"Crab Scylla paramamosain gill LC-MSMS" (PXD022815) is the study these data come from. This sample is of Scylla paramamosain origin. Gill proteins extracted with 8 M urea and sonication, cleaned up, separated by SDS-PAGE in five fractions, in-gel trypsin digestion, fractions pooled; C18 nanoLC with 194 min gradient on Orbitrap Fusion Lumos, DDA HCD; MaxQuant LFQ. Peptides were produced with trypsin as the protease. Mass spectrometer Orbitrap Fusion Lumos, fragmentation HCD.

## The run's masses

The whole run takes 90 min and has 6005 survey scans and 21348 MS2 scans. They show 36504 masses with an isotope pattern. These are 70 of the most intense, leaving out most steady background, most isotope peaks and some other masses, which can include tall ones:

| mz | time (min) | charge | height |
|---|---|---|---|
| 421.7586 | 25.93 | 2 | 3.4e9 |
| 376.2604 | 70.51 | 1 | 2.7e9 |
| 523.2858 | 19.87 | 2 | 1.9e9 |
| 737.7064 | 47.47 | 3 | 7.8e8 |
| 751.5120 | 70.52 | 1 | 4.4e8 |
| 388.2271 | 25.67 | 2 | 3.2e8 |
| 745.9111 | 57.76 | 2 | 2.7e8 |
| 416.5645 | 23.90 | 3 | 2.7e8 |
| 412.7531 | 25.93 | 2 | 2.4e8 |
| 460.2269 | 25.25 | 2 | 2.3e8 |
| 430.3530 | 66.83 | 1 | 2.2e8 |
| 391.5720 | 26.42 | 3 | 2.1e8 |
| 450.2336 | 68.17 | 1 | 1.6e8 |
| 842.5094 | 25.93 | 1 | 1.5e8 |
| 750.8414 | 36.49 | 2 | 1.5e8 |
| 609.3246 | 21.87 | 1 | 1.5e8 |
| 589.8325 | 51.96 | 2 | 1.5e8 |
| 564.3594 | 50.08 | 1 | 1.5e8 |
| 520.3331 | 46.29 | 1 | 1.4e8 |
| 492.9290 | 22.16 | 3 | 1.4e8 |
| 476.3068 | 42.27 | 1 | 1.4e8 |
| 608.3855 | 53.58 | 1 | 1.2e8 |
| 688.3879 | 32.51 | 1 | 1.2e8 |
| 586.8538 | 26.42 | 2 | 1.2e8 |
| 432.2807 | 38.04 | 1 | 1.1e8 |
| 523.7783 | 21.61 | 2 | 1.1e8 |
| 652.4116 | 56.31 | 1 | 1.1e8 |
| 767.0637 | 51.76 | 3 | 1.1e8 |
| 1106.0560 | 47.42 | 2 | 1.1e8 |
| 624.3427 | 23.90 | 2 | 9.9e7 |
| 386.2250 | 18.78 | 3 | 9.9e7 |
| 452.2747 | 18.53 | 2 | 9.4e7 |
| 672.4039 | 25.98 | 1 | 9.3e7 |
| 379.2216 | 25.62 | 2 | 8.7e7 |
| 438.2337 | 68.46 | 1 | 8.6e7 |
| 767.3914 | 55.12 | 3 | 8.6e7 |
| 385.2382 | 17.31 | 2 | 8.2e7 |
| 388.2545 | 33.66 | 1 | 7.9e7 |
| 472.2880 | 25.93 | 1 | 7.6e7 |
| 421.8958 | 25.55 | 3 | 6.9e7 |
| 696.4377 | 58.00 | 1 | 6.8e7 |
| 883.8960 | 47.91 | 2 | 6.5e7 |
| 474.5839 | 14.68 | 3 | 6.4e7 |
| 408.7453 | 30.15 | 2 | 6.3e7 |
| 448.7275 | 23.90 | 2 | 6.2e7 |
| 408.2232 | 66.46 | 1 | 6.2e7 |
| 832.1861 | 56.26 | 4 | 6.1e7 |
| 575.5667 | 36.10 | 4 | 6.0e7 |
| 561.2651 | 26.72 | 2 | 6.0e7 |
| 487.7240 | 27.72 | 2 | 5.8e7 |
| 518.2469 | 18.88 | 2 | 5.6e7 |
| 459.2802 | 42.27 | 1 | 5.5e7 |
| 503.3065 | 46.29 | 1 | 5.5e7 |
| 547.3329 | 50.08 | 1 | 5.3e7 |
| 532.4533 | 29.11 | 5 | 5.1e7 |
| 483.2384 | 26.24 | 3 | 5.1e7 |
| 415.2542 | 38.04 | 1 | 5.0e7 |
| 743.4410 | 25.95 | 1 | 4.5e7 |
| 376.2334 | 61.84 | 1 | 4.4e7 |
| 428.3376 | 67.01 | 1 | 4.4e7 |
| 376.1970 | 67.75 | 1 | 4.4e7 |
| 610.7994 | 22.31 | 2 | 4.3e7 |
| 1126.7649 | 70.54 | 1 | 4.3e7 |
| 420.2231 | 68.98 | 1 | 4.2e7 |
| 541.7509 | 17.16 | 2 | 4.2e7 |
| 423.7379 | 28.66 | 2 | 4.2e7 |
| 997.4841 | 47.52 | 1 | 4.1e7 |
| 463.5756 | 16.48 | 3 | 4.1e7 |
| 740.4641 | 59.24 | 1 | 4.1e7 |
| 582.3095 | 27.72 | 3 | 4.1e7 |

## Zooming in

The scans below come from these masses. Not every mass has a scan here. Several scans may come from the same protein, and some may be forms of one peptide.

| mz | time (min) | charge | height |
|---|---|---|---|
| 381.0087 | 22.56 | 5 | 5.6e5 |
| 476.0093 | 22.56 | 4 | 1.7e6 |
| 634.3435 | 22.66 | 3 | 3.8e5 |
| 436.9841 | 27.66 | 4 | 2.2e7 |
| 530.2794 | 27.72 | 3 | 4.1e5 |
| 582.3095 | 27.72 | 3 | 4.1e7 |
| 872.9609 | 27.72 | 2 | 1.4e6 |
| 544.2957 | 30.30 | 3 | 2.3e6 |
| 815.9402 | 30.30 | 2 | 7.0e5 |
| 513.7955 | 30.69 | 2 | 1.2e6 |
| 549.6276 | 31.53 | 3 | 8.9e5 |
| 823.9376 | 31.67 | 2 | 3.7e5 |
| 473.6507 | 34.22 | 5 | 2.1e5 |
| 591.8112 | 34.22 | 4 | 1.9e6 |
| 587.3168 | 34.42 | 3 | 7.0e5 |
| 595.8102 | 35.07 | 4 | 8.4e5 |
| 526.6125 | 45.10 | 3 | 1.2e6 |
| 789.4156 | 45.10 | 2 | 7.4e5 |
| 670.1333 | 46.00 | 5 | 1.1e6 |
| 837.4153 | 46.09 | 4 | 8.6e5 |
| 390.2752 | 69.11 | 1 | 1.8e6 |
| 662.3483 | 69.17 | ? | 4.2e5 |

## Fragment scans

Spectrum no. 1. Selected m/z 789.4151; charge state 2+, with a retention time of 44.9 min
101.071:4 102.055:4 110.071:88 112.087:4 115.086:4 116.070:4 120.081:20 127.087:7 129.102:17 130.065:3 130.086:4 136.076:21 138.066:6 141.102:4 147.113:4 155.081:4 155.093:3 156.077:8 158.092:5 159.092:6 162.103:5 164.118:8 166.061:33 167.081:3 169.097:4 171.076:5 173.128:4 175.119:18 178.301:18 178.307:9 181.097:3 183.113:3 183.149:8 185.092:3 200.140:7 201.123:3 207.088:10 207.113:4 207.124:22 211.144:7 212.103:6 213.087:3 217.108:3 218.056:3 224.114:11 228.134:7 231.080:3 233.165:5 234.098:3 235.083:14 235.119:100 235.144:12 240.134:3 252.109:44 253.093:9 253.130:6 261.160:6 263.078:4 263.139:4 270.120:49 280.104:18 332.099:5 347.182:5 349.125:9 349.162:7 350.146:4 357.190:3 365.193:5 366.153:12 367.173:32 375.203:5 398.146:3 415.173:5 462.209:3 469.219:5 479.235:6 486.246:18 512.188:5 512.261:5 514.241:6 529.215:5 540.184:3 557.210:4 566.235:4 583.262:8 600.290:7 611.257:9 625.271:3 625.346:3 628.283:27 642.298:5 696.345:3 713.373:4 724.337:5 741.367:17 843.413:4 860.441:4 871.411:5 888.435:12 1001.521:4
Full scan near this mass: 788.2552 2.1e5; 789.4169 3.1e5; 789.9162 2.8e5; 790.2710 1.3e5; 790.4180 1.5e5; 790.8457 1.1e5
Fragment annotation: 270.120 [y2] | 367.173 [y3] | 263.139 [b2] | 514.241 [b4] | 628.283 [b5] | 741.367 [b6] | 888.435 [b7] | 1001.521 [b8] | 252.109 [y2-H2O] | 253.093 [y2-NH3] | 349.162 [y3-H2O] | 350.146 [y3-NH3] | 611.257 [b5-NH3] | 724.337 [b6-NH3] | 871.411 [b7-NH3] | 235.144 [a2] | 486.246 [a4] | 600.290 [a5] | 713.373 [a6] | 860.441 [a7] | 365.193 [internal HNI] | 366.153 [internal NHN] | 375.203 [internal NIF] | 415.173 [internal YNH] | 479.235 [internal NHNI] | 512.261 [internal HNIF] | 529.215 [internal YNHN] | 110.071 [H immonium] | 120.081 [F immonium] | 136.076 [Y immonium]
Candidate: VYNHNIFIPIPHN [very strong, 99%]
Source protein: Cryptocyanin (O3P69_003805, A0AAW0UDB6)

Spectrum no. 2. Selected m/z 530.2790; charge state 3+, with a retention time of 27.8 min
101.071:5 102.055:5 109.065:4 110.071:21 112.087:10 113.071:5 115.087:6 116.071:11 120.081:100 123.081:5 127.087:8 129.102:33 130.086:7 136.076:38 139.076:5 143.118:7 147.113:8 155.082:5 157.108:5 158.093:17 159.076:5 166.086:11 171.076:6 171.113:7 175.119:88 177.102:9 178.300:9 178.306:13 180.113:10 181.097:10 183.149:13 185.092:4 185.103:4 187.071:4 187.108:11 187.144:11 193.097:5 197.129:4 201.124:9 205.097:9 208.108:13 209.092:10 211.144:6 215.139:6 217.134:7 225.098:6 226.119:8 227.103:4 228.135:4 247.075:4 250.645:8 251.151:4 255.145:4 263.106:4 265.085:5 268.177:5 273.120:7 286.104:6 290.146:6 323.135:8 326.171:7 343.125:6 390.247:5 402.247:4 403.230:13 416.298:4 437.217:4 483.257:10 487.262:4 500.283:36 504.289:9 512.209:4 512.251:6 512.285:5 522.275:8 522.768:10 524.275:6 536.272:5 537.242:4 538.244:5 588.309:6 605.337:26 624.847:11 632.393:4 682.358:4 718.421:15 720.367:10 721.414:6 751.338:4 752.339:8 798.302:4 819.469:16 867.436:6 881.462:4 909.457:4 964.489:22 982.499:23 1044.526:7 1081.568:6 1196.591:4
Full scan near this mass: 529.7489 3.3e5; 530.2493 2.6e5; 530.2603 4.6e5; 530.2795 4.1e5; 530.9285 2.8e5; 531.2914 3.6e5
Fragment annotation: 175.119 [y1] | 290.146 [y2] | 403.230 [y3] | 500.283 [y4] | 250.645 [y4(2+)] | 720.367 [y6] | 867.436 [y7] | 964.489 [y8] | 624.847 [y10(2+)] | 682.358 [y11(2+)] | 226.119 [b2] | 157.108 [y1-H2O] | 158.093 [y1-NH3] | 273.120 [y2-NH3] | 483.257 [y4-NH3] | 208.108 [b2-H2O] | 209.092 [b2-NH3] | 323.135 [b3-H2O] | 909.457 [b8-NH3] | 536.272 [b9-H2O(2+)] | 101.071 [a1] | 524.275 [prec-H2O(3+)] | 177.102 [internal FG-CO] | 183.149 [internal PL-CO] | 205.097 [internal FG] | 211.144 [internal PL] | 326.171 [internal PLD] | 112.087 [R-NH3 immonium] | 120.081 [F immonium] | 136.076 [Y immonium]
Candidate: QPDKRPFGYPLDR [very strong, 99%]
Source protein: Cryptocyanin (O3P69_003805, A0AAW0UDB6)

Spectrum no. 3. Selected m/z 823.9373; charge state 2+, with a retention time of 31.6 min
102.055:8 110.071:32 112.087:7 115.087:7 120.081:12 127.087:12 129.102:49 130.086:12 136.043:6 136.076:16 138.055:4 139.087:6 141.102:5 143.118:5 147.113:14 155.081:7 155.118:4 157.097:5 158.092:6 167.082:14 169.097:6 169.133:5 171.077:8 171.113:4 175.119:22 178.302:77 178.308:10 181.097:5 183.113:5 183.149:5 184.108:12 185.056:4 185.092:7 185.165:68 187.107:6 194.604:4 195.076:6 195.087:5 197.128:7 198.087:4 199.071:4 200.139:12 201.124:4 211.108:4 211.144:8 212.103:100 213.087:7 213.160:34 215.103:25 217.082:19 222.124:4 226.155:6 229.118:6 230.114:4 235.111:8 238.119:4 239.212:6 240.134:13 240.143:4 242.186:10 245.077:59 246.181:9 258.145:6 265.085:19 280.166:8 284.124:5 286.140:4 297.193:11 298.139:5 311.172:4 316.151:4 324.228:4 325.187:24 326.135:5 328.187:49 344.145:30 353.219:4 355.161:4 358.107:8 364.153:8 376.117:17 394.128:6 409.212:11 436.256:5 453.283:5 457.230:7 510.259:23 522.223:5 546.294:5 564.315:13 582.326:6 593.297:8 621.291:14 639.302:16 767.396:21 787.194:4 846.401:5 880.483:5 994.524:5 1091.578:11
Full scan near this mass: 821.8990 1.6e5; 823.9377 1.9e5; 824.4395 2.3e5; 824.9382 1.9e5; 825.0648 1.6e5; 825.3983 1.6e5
Fragment annotation: 147.113 [y1] | 246.181 [y2] | 409.212 [y3] | 510.259 [y4] | 639.302 [y5] | 994.524 [y8] | 1091.578 [y9] | 546.294 [y9(2+)] | 213.160 [b2] | 328.187 [b3] | 457.230 [b4] | 767.396 [b7] | 880.483 [b8] | 129.102 [y1-H2O] | 130.086 [y1-NH3] | 621.291 [y5-H2O] | 185.165 [a2] | 311.172 [internal VPN] | 325.187 [internal PNI] | 326.135 [internal VDE-H2O] | 344.145 [internal VDE] | 364.153 [internal TM[Dioxidation]V] | 376.117 [internal ETM[Dioxidation]-H2O] | 394.128 [internal ETM[Dioxidation]] | 453.283 [internal PNIK] | 522.223 [internal KETM[Dioxidation]] | 582.326 [internal PNIKE] | 102.055 [E immonium]
Candidate: IVDEVPNIKETM[Dioxidation]VK [strong, 90%]
Source protein: Cryptocyanin (O3P69_003805, A0AAW0UDB6)

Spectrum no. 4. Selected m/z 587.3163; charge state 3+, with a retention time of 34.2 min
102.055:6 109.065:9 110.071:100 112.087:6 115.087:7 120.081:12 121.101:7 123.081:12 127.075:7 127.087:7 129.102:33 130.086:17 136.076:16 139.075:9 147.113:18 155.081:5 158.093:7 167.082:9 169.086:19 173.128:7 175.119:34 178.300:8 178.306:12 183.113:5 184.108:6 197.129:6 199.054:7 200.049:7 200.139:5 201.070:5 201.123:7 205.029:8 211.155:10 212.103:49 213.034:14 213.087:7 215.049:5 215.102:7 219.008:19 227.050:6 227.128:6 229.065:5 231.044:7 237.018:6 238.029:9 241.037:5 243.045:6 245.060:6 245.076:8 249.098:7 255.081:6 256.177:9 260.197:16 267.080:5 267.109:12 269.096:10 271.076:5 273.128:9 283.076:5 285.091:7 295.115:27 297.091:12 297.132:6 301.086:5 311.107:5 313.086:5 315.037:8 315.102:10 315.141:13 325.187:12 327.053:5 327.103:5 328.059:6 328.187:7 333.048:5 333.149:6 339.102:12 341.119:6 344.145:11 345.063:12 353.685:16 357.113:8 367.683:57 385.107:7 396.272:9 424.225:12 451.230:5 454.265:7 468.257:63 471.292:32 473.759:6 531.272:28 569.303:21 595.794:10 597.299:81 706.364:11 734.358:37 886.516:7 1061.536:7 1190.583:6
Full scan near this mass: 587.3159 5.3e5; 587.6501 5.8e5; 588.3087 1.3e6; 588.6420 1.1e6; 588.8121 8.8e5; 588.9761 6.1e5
Fragment annotation: 147.113 [y1] | 260.197 [y2] | 471.292 [y4] | 256.177 [b2] | 468.257 [b4] | 597.299 [b5] | 734.358 [b6] | 367.683 [b6(2+)] | 424.225 [b7(2+)] | 473.759 [b8(2+)] | 1061.536 [b9] | 531.272 [b9(2+)] | 1190.583 [b10] | 595.794 [b10(2+)] | 129.102 [y1-H2O] | 130.086 [y1-NH3] | 454.265 [y4-NH3] | 120.081 [b2-NH3(2+)] | 451.230 [b4-NH3] | 569.303 [a5] | 706.364 [a6] | 184.108 [internal PN-CO] | 197.129 [internal VP] | 212.103 [internal PN] | 213.087 [internal PD] | 215.102 [internal VD] | 245.076 [internal DE] | 249.098 [internal EH-H2O] | 267.109 [internal EH] | 325.187 [internal PNI] | 328.187 [internal IVD] | 344.145 [internal VDE] | 102.055 [E immonium] | 110.071 [H immonium] | 112.087 [R-NH3 immonium]
Candidate: RVPDEHIVDEVPNIK [very strong, 99%]
Source protein: Cryptocyanin (O3P69_003805, A0AAW0UDB6)

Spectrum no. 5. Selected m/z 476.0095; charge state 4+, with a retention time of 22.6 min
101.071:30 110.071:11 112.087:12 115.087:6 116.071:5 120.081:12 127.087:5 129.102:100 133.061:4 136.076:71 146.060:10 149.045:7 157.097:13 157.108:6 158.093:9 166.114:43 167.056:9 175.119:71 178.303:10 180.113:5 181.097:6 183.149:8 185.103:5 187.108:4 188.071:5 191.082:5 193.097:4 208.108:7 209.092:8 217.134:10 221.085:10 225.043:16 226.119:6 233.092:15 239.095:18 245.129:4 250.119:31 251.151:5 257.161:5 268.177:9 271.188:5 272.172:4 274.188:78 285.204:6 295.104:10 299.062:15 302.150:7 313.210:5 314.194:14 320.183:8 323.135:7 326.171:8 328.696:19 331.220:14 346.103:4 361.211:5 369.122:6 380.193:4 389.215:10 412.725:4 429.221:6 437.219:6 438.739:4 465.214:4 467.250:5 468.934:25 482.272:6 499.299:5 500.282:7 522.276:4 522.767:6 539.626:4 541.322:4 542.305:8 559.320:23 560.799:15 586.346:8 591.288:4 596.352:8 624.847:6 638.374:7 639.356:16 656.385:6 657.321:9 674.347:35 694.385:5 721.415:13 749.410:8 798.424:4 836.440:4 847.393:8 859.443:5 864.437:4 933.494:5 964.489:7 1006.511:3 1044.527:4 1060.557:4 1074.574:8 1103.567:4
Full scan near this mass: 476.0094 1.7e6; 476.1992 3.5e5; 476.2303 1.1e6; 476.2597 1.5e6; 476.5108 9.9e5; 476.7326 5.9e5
Fragment annotation: 175.119 [y1] | 331.220 [y2] | 166.114 [y2(2+)] | 656.385 [y5] | 328.696 [y5(2+)] | 438.739 [y7(2+)] | 560.799 [y9(2+)] | 468.934 [y11(3+)] | 539.626 [y13(3+)] | 157.097 [b2] | 157.108 [y1-H2O] | 158.093 [y1-NH3] | 313.210 [y2-H2O] | 314.194 [y2-NH3] | 429.221 [y3-NH3] | 541.322 [y4-H2O] | 542.305 [y4-NH3] | 638.374 [y5-H2O] | 639.356 [y5-NH3] | 320.183 [y5-NH3(2+)] | 859.443 [y7-NH3] | 1006.511 [y8-NH3] | 1103.567 [y9-NH3] | 694.385 [y11-NH3(2+)] | 129.102 [a2] | 257.161 [a3] | 217.134 [internal PF-CO] | 226.119 [internal QP] | 245.129 [internal PF] | 285.204 [internal KR] | 302.150 [internal PFG] | 326.171 [internal PLD] | 465.214 [internal PFGY] | 482.272 [internal PLDR] | 101.071 [Q immonium] | 112.087 [R-NH3 immonium] | 120.081 [F immonium] | 136.076 [Y immonium]
Candidate: GVQPDKRPFGYPLDRR [very strong, 99%]
Source protein: Cryptocyanin (O3P69_003805, A0AAW0UDB6)

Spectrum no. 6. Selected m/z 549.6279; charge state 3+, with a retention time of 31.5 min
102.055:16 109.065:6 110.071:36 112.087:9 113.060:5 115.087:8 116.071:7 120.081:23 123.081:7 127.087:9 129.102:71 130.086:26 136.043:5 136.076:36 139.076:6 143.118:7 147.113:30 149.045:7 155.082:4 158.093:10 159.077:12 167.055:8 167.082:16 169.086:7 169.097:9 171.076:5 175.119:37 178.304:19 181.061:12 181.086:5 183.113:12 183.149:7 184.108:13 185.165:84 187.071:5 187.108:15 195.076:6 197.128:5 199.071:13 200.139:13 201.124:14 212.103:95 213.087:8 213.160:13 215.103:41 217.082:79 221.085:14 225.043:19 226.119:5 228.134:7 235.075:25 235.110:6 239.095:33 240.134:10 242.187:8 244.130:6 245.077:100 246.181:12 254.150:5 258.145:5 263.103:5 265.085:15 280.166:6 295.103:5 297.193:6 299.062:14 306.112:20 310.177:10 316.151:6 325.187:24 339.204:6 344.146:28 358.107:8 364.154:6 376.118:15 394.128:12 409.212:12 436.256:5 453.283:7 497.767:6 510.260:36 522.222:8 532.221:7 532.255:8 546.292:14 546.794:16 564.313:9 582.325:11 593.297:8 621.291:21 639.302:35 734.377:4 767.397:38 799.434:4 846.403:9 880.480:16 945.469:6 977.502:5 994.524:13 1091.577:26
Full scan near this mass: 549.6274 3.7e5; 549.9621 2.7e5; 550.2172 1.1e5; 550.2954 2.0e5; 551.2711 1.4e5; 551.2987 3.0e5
Same neutral mass as scan 3, at another charge and at about the same time. Shared peaks include that scan's y1, y2, y3, y4, y5, y8, y9 and y9(2+).
Fragment annotation: 147.113 [y1] | 246.181 [y2] | 409.212 [y3] | 510.260 [y4] | 639.302 [y5] | 994.524 [y8] | 497.767 [y8(2+)] | 1091.577 [y9] | 546.292 [y9(2+)] | 213.160 [b2] | 767.397 [b7] | 880.480 [b8] | 129.102 [y1-H2O] | 130.086 [y1-NH3] | 621.291 [y5-H2O] | 977.502 [y8-NH3] | 310.177 [b3-H2O] | 185.165 [a2] | 325.187 [internal PNI] | 344.146 [internal VDE] | 364.154 [internal TM[Dioxidation]V] | 376.118 [internal ETM[Dioxidation]-H2O] | 394.128 [internal ETM[Dioxidation]] | 453.283 [internal PNIK] | 522.222 [internal KETM[Dioxidation]] | 582.325 [internal PNIKE] | 102.055 [E immonium] | 546.794 [y9(2+) isotope]
Candidate: IVDEVPNIKETM[Dioxidation]VK [strong, 90%]
Source protein: Cryptocyanin (O3P69_003805, A0AAW0UDB6)

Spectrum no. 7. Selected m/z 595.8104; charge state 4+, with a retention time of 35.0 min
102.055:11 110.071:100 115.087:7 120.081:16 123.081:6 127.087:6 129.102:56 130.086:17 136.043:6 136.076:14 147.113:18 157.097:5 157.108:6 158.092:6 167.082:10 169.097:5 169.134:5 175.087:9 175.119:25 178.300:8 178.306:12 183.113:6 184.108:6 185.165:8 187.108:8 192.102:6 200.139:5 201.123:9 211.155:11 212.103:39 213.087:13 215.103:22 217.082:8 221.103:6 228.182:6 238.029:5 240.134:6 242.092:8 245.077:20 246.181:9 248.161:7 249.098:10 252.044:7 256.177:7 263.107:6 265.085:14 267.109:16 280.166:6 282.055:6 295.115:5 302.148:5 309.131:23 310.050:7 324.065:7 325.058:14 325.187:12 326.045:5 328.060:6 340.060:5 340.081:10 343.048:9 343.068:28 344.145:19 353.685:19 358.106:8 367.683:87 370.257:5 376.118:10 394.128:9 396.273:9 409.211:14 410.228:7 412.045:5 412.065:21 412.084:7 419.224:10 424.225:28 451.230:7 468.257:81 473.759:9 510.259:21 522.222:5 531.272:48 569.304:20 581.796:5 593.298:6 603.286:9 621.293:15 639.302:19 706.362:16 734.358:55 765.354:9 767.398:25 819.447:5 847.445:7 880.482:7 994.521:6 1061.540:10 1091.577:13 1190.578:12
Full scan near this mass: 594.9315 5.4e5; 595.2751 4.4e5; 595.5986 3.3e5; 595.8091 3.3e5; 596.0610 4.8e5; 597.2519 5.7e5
Compared with scan 6, this peptide measures about 733.35 Da heavier. The peaks in common include that scan's y1, y2, y3, y4, y5, y8 and y9.
Fragment annotation: 147.113 [y1] | 246.181 [y2] | 409.211 [y3] | 510.259 [y4] | 639.302 [y5] | 767.398 [y6] | 880.482 [y7] | 994.521 [y8] | 1091.577 [y9] | 256.177 [b2] | 468.257 [b4] | 734.358 [b6] | 367.683 [b6(2+)] | 847.445 [b7] | 424.225 [b7(2+)] | 473.759 [b8(2+)] | 1061.540 [b9] | 531.272 [b9(2+)] | 1190.578 [b10] | 129.102 [y1-H2O] | 130.086 [y1-NH3] | 621.293 [y5-H2O] | 120.081 [b2-NH3(2+)] | 451.230 [b4-NH3] | 228.182 [a2] | 706.362 [a6] | 819.447 [a7] | 184.108 [internal PN-CO] | 187.108 [internal VD-CO] | 212.103 [internal PN] | 213.087 [internal PD] | 215.103 [internal VD] | 217.082 [internal DE-CO] | 245.077 [internal DE] | 249.098 [internal EH-H2O] | 263.107 [internal M[Dioxidation]V] | 265.085 [internal TM[Dioxidation]] | 267.109 [internal EH] | 325.187 [internal PNI] | 344.145 [internal VDE] | 376.118 [internal ETM[Dioxidation]-H2O] | 394.128 [internal ETM[Dioxidation]] | 522.222 [internal KETM[Dioxidation]] | 102.055 [E immonium] | 110.071 [H immonium]
Candidate: RVPDEHIVDEVPNIKETM[Dioxidation]VK [strong, 90%]
Source protein: Cryptocyanin (O3P69_003805, A0AAW0UDB6)

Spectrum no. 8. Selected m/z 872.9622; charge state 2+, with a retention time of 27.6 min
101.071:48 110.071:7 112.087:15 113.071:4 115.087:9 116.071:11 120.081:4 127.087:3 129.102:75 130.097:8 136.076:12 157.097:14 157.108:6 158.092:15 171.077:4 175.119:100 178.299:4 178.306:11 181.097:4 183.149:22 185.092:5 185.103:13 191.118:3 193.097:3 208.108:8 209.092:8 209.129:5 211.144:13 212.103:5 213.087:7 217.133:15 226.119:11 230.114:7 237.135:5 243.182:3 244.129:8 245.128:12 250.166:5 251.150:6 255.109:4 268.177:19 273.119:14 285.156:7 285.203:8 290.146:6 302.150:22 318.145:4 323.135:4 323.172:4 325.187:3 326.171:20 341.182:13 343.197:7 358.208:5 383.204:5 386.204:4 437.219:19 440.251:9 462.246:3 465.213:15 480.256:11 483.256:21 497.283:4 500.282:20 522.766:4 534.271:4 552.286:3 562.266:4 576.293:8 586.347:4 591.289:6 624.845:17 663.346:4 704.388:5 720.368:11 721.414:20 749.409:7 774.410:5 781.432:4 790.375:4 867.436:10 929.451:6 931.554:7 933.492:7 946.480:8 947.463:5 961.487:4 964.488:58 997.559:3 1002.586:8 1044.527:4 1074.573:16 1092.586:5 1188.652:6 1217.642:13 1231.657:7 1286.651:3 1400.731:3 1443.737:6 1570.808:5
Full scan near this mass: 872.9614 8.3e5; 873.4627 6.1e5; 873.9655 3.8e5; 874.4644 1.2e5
Compared with scan 2, the neutral mass is about 156.09 Da heavier. The two peak together, so the shorter may have broken off the longer in the ion source. Recurring here: scan 2's y1, y2, y4, y6, y7, y8 and y10(2+).
Fragment annotation: 175.119 [y1] | 290.146 [y2] | 500.282 [y4] | 663.346 [y5] | 720.368 [y6] | 867.436 [y7] | 964.488 [y8] | 624.845 [y10(2+)] | 157.097 [b2] | 285.156 [b3] | 781.432 [b7] | 1570.808 [b14] | 157.108 [y1-H2O] | 158.092 [y1-NH3] | 273.119 [y2-NH3] | 386.204 [y3-NH3] | 483.256 [y4-NH3] | 946.480 [y8-H2O] | 947.463 [y8-NH3] | 552.286 [y9-NH3(2+)] | 1231.657 [y10-NH3] | 1443.737 [y12-NH3] | 129.102 [a2] | 183.149 [internal PL-CO] | 185.092 [internal PD-CO] | 211.144 [internal PL] | 213.087 [internal PD] | 217.133 [internal PF-CO] | 226.119 [internal QP] | 244.129 [internal DK] | 245.128 [internal PF] | 285.203 [internal KR] | 302.150 [internal PFG] | 318.145 [internal GYP] | 325.187 [internal VQP] | 326.171 [internal PLD] | 341.182 [internal PDK] | 465.213 [internal PFGY] | 497.283 [internal PDKR] | 562.266 [internal PFGYP] | 101.071 [Q immonium] | 112.087 [R-NH3 immonium] | 120.081 [F immonium] | 136.076 [Y immonium]
Candidate: GVQPDKRPFGYPLDR [very strong, 99%]
Source protein: Cryptocyanin (O3P69_003805, A0AAW0UDB6)

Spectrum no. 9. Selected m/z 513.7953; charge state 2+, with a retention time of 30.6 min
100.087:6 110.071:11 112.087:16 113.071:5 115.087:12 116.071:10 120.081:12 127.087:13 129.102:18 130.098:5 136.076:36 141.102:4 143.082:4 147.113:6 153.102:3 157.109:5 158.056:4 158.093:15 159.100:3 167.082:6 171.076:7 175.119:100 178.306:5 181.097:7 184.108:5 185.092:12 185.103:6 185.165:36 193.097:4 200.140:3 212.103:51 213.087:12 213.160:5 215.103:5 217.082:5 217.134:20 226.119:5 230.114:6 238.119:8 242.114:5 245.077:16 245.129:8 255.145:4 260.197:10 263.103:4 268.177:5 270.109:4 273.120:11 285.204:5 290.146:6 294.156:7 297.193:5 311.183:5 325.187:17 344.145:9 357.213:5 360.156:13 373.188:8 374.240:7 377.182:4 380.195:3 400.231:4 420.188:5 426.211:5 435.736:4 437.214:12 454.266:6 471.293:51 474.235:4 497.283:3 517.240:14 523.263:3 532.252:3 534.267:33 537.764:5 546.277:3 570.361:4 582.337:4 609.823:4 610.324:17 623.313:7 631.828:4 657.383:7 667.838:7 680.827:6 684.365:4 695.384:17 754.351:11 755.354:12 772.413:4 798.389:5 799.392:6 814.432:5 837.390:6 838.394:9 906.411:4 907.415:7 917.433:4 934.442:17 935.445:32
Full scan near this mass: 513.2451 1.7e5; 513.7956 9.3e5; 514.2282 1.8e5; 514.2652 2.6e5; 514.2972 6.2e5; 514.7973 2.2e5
Against scan 4, this peptide measures about 733.35 Da lighter. Recurring here: scan 4's y1, y2 and y4.
Fragment annotation: 147.113 [y1] | 260.197 [y2] | 374.240 [y3] | 471.293 [y4] | 570.361 [y5] | 814.432 [y7] | 213.160 [b2] | 129.102 [y1-H2O] | 357.213 [y3-NH3] | 454.266 [y4-NH3] | 185.165 [a2]
Candidate: IVDEVPNIK [strong, 90%]
Source protein: Cryptocyanin (O3P69_003805, A0AAW0UDB6)

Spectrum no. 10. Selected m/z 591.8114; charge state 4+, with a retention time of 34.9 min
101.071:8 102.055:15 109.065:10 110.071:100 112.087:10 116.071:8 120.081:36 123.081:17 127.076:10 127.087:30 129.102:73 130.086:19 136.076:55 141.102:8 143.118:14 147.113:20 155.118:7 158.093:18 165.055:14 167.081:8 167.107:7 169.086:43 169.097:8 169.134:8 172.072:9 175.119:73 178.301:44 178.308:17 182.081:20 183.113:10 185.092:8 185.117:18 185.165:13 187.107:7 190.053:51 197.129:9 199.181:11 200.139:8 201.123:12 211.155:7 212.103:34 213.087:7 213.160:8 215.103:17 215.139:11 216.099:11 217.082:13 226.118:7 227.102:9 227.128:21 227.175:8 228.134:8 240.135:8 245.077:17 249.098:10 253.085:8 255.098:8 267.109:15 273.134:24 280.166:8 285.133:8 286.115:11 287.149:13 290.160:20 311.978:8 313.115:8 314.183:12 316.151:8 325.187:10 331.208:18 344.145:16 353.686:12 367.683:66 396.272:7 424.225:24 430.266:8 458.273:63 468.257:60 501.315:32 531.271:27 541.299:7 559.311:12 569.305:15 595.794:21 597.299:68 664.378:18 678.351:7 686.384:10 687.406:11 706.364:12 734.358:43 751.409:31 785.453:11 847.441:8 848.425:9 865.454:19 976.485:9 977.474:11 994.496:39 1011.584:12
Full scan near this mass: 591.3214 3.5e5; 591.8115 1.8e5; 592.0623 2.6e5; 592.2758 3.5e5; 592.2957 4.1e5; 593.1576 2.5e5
Relative to scan 7, the neutral mass is about 16.00 Da lighter. Recurring here: scan 7's b4, b6, b6(2+), b7, b7(2+), b9(2+) and y1. Moved by the same mass: scan 7's y6 to 751.409.
Fragment annotation: 147.113 [y1] | 751.409 [y6] | 468.257 [b4] | 597.299 [b5] | 734.358 [b6] | 367.683 [b6(2+)] | 847.441 [b7] | 424.225 [b7(2+)] | 531.271 [b9(2+)] | 595.794 [b10(2+)] | 129.102 [y1-H2O] | 130.086 [y1-NH3] | 430.266 [y4-CH4SO] | 559.311 [y5-CH4SO] | 687.406 [y6-CH4SO] | 1011.584 [y9-CH4SO] | 120.081 [b2-NH3(2+)] | 226.118 [b4-NH3(2+)] | 569.305 [a5] | 706.364 [a6] | 325.187 [internal PNI] | 344.145 [internal VDE] | 102.055 [E immonium] | 110.071 [H immonium] | 112.087 [R-NH3 immonium]
Candidate: RVPDEHIVDEVPNIKETM[Oxidation]VK [strong, 90%]
Source protein: Cryptocyanin (O3P69_003805, A0AAW0UDB6)

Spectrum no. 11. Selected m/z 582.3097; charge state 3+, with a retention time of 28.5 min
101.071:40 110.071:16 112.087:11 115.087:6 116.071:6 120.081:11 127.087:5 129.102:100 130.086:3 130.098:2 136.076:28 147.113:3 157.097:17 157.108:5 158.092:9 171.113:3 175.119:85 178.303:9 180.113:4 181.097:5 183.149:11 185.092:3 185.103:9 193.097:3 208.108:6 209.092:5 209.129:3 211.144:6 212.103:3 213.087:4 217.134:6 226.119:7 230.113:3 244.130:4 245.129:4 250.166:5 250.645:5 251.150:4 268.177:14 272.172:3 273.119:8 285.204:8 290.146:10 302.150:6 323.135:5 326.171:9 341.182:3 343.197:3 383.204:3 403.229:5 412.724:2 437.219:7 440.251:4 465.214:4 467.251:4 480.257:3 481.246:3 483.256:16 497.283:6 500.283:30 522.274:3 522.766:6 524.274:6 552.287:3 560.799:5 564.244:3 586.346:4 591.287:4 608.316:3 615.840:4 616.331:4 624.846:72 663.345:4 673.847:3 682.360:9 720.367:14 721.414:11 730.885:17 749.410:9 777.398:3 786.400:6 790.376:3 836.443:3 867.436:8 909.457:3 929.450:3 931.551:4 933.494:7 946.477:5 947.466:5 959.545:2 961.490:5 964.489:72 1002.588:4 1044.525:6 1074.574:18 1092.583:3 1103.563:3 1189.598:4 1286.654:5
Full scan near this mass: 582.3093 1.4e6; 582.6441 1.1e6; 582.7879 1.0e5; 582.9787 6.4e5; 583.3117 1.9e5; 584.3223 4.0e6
The same neutral mass as scan 8, at another charge. Shared peaks include that scan's y1, y2, y4, y5, y6, y7, y8 and y10(2+).
Fragment annotation: 175.119 [y1] | 290.146 [y2] | 403.229 [y3] | 500.283 [y4] | 250.645 [y4(2+)] | 663.345 [y5] | 720.367 [y6] | 867.436 [y7] | 964.489 [y8] | 560.799 [y9(2+)] | 624.846 [y10(2+)] | 682.360 [y11(2+)] | 730.885 [y12(2+)] | 157.097 [b2] | 157.108 [y1-H2O] | 158.092 [y1-NH3] | 273.119 [y2-NH3] | 483.256 [y4-NH3] | 946.477 [y8-H2O] | 947.466 [y8-NH3] | 1103.563 [y9-NH3] | 552.287 [y9-NH3(2+)] | 615.840 [y10-H2O(2+)] | 616.331 [y10-NH3(2+)] | 673.847 [y11-NH3(2+)] | 786.400 [y13-NH3(2+)] | 777.398 [b14-NH3(2+)] | 129.102 [a2] | 183.149 [internal PL-CO] | 185.092 [internal PD-CO] | 211.144 [internal PL] | 213.087 [internal PD] | 217.134 [internal PF-CO] | 226.119 [internal QP] | 244.130 [internal DK] | 245.129 [internal PF] | 285.204 [internal KR] | 302.150 [internal PFG] | 326.171 [internal PLD] | 341.182 [internal PDK] | 465.214 [internal PFGY] | 497.283 [internal PDKR] | 101.071 [Q immonium] | 112.087 [R-NH3 immonium] | 120.081 [F immonium] | 136.076 [Y immonium]
Candidate: GVQPDKRPFGYPLDR [very strong, 99%]
Source protein: Cryptocyanin (O3P69_003805, A0AAW0UDB6)

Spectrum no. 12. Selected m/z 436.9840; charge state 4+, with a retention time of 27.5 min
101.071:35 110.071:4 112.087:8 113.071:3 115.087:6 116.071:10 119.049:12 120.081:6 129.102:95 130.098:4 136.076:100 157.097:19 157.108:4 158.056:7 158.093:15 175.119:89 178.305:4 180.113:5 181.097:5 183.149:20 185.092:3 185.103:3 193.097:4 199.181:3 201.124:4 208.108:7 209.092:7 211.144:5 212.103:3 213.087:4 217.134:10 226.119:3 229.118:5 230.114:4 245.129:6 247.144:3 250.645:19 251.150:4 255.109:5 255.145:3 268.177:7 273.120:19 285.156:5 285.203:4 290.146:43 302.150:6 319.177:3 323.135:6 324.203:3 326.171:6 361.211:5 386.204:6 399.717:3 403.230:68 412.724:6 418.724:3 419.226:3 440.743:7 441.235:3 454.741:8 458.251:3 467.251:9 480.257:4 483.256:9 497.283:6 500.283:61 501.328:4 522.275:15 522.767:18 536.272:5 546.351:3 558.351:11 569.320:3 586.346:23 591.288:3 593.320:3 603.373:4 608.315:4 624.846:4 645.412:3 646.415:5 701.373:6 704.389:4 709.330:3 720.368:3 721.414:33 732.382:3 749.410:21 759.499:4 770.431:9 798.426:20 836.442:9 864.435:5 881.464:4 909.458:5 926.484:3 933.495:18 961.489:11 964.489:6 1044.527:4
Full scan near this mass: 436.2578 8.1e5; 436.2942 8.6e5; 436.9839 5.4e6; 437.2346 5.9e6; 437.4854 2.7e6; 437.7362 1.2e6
Same neutral mass as scan 11, at another charge. Recurring here: that scan's y1, y2, y3, y4, y4(2+), y6, y8 and y10(2+).
Fragment annotation: 175.119 [y1] | 290.146 [y2] | 403.230 [y3] | 500.283 [y4] | 250.645 [y4(2+)] | 720.368 [y6] | 964.489 [y8] | 624.846 [y10(2+)] | 157.097 [b2] | 285.156 [b3] | 157.108 [y1-H2O] | 158.093 [y1-NH3] | 273.120 [y2-NH3] | 386.204 [y3-NH3] | 483.256 [y4-NH3] | 129.102 [a2] | 183.149 [internal PL-CO] | 185.092 [internal PD-CO] | 201.124 [internal LD-CO] | 211.144 [internal PL] | 213.087 [internal PD] | 217.134 [internal PF-CO] | 226.119 [internal QP] | 229.118 [internal LD] | 245.129 [internal PF] | 285.203 [internal KR] | 302.150 [internal PFG] | 326.171 [internal PLD] | 458.251 [internal RPFG] | 497.283 [internal PDKR] | 101.071 [Q immonium] | 112.087 [R-NH3 immonium] | 120.081 [F immonium] | 136.076 [Y immonium]
Candidate: GVQPDKRPFGYPLDR [very strong, 99%]
Source protein: Cryptocyanin (O3P69_003805, A0AAW0UDB6)

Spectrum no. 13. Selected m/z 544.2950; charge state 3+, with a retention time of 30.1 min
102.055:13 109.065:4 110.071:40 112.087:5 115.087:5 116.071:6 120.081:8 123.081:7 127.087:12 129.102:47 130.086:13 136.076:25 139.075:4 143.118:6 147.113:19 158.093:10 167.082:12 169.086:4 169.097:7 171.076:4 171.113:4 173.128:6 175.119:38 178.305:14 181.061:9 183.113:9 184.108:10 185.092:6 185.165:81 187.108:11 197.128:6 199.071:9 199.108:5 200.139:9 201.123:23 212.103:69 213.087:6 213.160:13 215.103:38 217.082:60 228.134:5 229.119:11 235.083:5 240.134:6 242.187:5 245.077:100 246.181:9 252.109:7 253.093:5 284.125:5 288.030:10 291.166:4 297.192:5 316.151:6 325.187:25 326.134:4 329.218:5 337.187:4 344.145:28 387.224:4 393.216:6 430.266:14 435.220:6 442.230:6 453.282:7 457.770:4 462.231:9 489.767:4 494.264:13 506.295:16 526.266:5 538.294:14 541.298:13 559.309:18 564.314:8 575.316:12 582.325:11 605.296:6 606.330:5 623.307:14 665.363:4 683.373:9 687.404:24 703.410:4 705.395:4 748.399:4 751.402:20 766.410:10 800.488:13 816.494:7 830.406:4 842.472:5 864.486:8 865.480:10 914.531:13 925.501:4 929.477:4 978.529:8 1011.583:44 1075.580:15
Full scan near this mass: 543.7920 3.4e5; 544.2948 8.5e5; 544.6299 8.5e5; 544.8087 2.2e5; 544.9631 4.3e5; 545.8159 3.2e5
Compared with scan 3, this peptide measures about 16.00 Da lighter. Shared peaks include that scan's b2, y1 and y2. Shifted by that mass: scan 3's y3 to 393.216, y4 to 494.264, y5 to 623.307, y8 to 978.529, y9 to 1075.580.
Fragment annotation: 147.113 [y1] | 246.181 [y2] | 393.216 [y3] | 494.264 [y4] | 623.307 [y5] | 751.402 [y6] | 864.486 [y7] | 978.529 [y8] | 489.767 [y8(2+)] | 1075.580 [y9] | 538.294 [y9(2+)] | 213.160 [b2] | 129.102 [y1-H2O] | 130.086 [y1-NH3] | 329.218 [y3-CH4SO] | 430.266 [y4-CH4SO] | 559.309 [y5-CH4SO] | 605.296 [y5-H2O] | 687.404 [y6-CH4SO] | 800.488 [y7-CH4SO] | 914.531 [y8-CH4SO] | 457.770 [y8-CH4SO(2+)] | 1011.583 [y9-CH4SO] | 506.295 [y9-CH4SO(2+)] | 185.165 [a2] | 102.055 [E immonium]
Candidate: IVDEVPNIKETM[Oxidation]VK [very strong, 99%]
Source protein: Cryptocyanin (O3P69_003805, A0AAW0UDB6)

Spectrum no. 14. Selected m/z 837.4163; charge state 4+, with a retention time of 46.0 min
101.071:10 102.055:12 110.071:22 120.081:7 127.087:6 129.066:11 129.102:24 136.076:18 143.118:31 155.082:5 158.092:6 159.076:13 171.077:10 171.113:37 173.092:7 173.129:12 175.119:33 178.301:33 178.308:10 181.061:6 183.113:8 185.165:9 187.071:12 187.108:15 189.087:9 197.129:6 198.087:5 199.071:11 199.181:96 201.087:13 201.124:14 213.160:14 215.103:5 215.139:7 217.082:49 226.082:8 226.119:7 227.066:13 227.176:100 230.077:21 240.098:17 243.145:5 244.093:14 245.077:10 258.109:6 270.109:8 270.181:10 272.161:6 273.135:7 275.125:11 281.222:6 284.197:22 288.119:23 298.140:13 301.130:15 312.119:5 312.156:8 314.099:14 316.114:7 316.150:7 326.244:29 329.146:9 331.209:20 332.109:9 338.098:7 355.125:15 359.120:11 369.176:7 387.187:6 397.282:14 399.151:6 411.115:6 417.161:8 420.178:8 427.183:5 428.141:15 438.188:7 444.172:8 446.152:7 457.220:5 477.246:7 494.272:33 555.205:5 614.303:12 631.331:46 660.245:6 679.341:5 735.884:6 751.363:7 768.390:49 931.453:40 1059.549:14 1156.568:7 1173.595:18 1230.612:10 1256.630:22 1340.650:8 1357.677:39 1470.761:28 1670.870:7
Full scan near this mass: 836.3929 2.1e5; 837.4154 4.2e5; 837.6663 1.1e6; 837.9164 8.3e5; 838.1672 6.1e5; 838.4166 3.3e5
Fragment annotation: 175.119 [y1] | 331.209 [y3] | 494.272 [y4] | 631.331 [y5] | 768.390 [y6] | 931.453 [y7] | 1059.549 [y8] | 1173.595 [y9] | 227.176 [b2] | 326.244 [b3] | 397.282 [b4] | 158.092 [y1-NH3] | 477.246 [y4-NH3] | 614.303 [y5-NH3] | 751.363 [y6-NH3] | 1156.568 [y9-NH3] | 1256.630 [y10-CH4SO] | 1357.677 [y11-CH4SO] | 1470.761 [y12-CH4SO] | 1670.870 [y14-CH4SO] | 199.181 [a2] | 270.109 [internal TDA-H2O] | 270.181 [internal VAV] | 272.161 [internal AVT] | 284.197 [internal LVA] | 288.119 [internal TDA] | 298.140 [internal VTD-H2O] | 314.099 [internal DES-H2O] | 316.114 [internal DAE] | 316.150 [internal VTD] | 329.146 [internal AEQ] | 332.109 [internal DES] | 359.120 [internal NDE] | 387.187 [internal AVTD] | 417.161 [internal TDAE] | 438.188 [internal YHH] | 444.172 [internal DAEQ] | 446.152 [internal NDES] | 457.220 [internal HYGV] | 101.071 [Q immonium] | 102.055 [E immonium] | 110.071 [H immonium] | 136.076 [Y immonium]
Candidate: LLVAVTDAEQDVNDESIITM[Oxidation]NKYHHYGVR [strong, 90%]
Source protein: Cryptocyanin (O3P69_003805, A0AAW0UDB6) (or a close relative)

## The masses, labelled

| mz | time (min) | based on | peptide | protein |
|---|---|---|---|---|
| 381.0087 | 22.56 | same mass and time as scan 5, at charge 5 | GVQPDKRPFGYPLDRR | Cryptocyanin (A0AAW0UDB6) |
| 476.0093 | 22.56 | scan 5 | GVQPDKRPFGYPLDRR | Cryptocyanin (A0AAW0UDB6) |
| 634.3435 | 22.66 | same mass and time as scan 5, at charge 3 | GVQPDKRPFGYPLDRR | Cryptocyanin (A0AAW0UDB6) |
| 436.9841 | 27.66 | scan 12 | GVQPDKRPFGYPLDR | Cryptocyanin (A0AAW0UDB6) |
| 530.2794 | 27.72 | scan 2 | QPDKRPFGYPLDR | Cryptocyanin (A0AAW0UDB6) |
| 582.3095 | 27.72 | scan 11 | GVQPDKRPFGYPLDR | Cryptocyanin (A0AAW0UDB6) |
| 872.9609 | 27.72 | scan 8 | GVQPDKRPFGYPLDR | Cryptocyanin (A0AAW0UDB6) |
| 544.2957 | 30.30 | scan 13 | IVDEVPNIKETM[Oxidation]VK | Cryptocyanin (A0AAW0UDB6) |
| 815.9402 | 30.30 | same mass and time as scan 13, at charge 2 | IVDEVPNIKETM[Oxidation]VK | Cryptocyanin (A0AAW0UDB6) |
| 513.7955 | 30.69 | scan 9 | IVDEVPNIK | Cryptocyanin (A0AAW0UDB6) |
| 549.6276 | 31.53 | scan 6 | IVDEVPNIKETM[Dioxidation]VK | Cryptocyanin (A0AAW0UDB6) |
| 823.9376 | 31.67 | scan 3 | IVDEVPNIKETM[Dioxidation]VK | Cryptocyanin (A0AAW0UDB6) |
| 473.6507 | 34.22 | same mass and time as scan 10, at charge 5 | RVPDEHIVDEVPNIKETM[Oxidation]VK | Cryptocyanin (A0AAW0UDB6) |
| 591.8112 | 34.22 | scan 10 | RVPDEHIVDEVPNIKETM[Oxidation]VK | Cryptocyanin (A0AAW0UDB6) |
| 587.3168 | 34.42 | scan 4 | RVPDEHIVDEVPNIK | Cryptocyanin (A0AAW0UDB6) |
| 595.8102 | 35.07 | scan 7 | RVPDEHIVDEVPNIKETM[Dioxidation]VK | Cryptocyanin (A0AAW0UDB6) |
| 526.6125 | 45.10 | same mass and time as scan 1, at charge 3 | VYNHNIFIPIPHN | Cryptocyanin (A0AAW0UDB6) |
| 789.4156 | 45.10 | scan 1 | VYNHNIFIPIPHN | Cryptocyanin (A0AAW0UDB6) |
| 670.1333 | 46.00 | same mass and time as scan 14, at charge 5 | LLVAVTDAEQDVNDESIITM[Oxidation]NKYHHYGVR | Cryptocyanin (A0AAW0UDB6) (or a close relative) |
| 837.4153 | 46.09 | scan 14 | LLVAVTDAEQDVNDESIITM[Oxidation]NKYHHYGVR | Cryptocyanin (A0AAW0UDB6) (or a close relative) |
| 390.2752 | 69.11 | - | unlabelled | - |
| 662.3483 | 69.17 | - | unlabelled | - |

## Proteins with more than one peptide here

- Scans 1, 2, 3, 4, 5, 6, 7, 8, 9, 10, 11, 12, 13 and 14: 9 peptides of Cryptocyanin (O3P69_003805, A0AAW0UDB6). These scans cover residues 602-678 of its 678 residues. 1 of the peptides could also come from a close relative.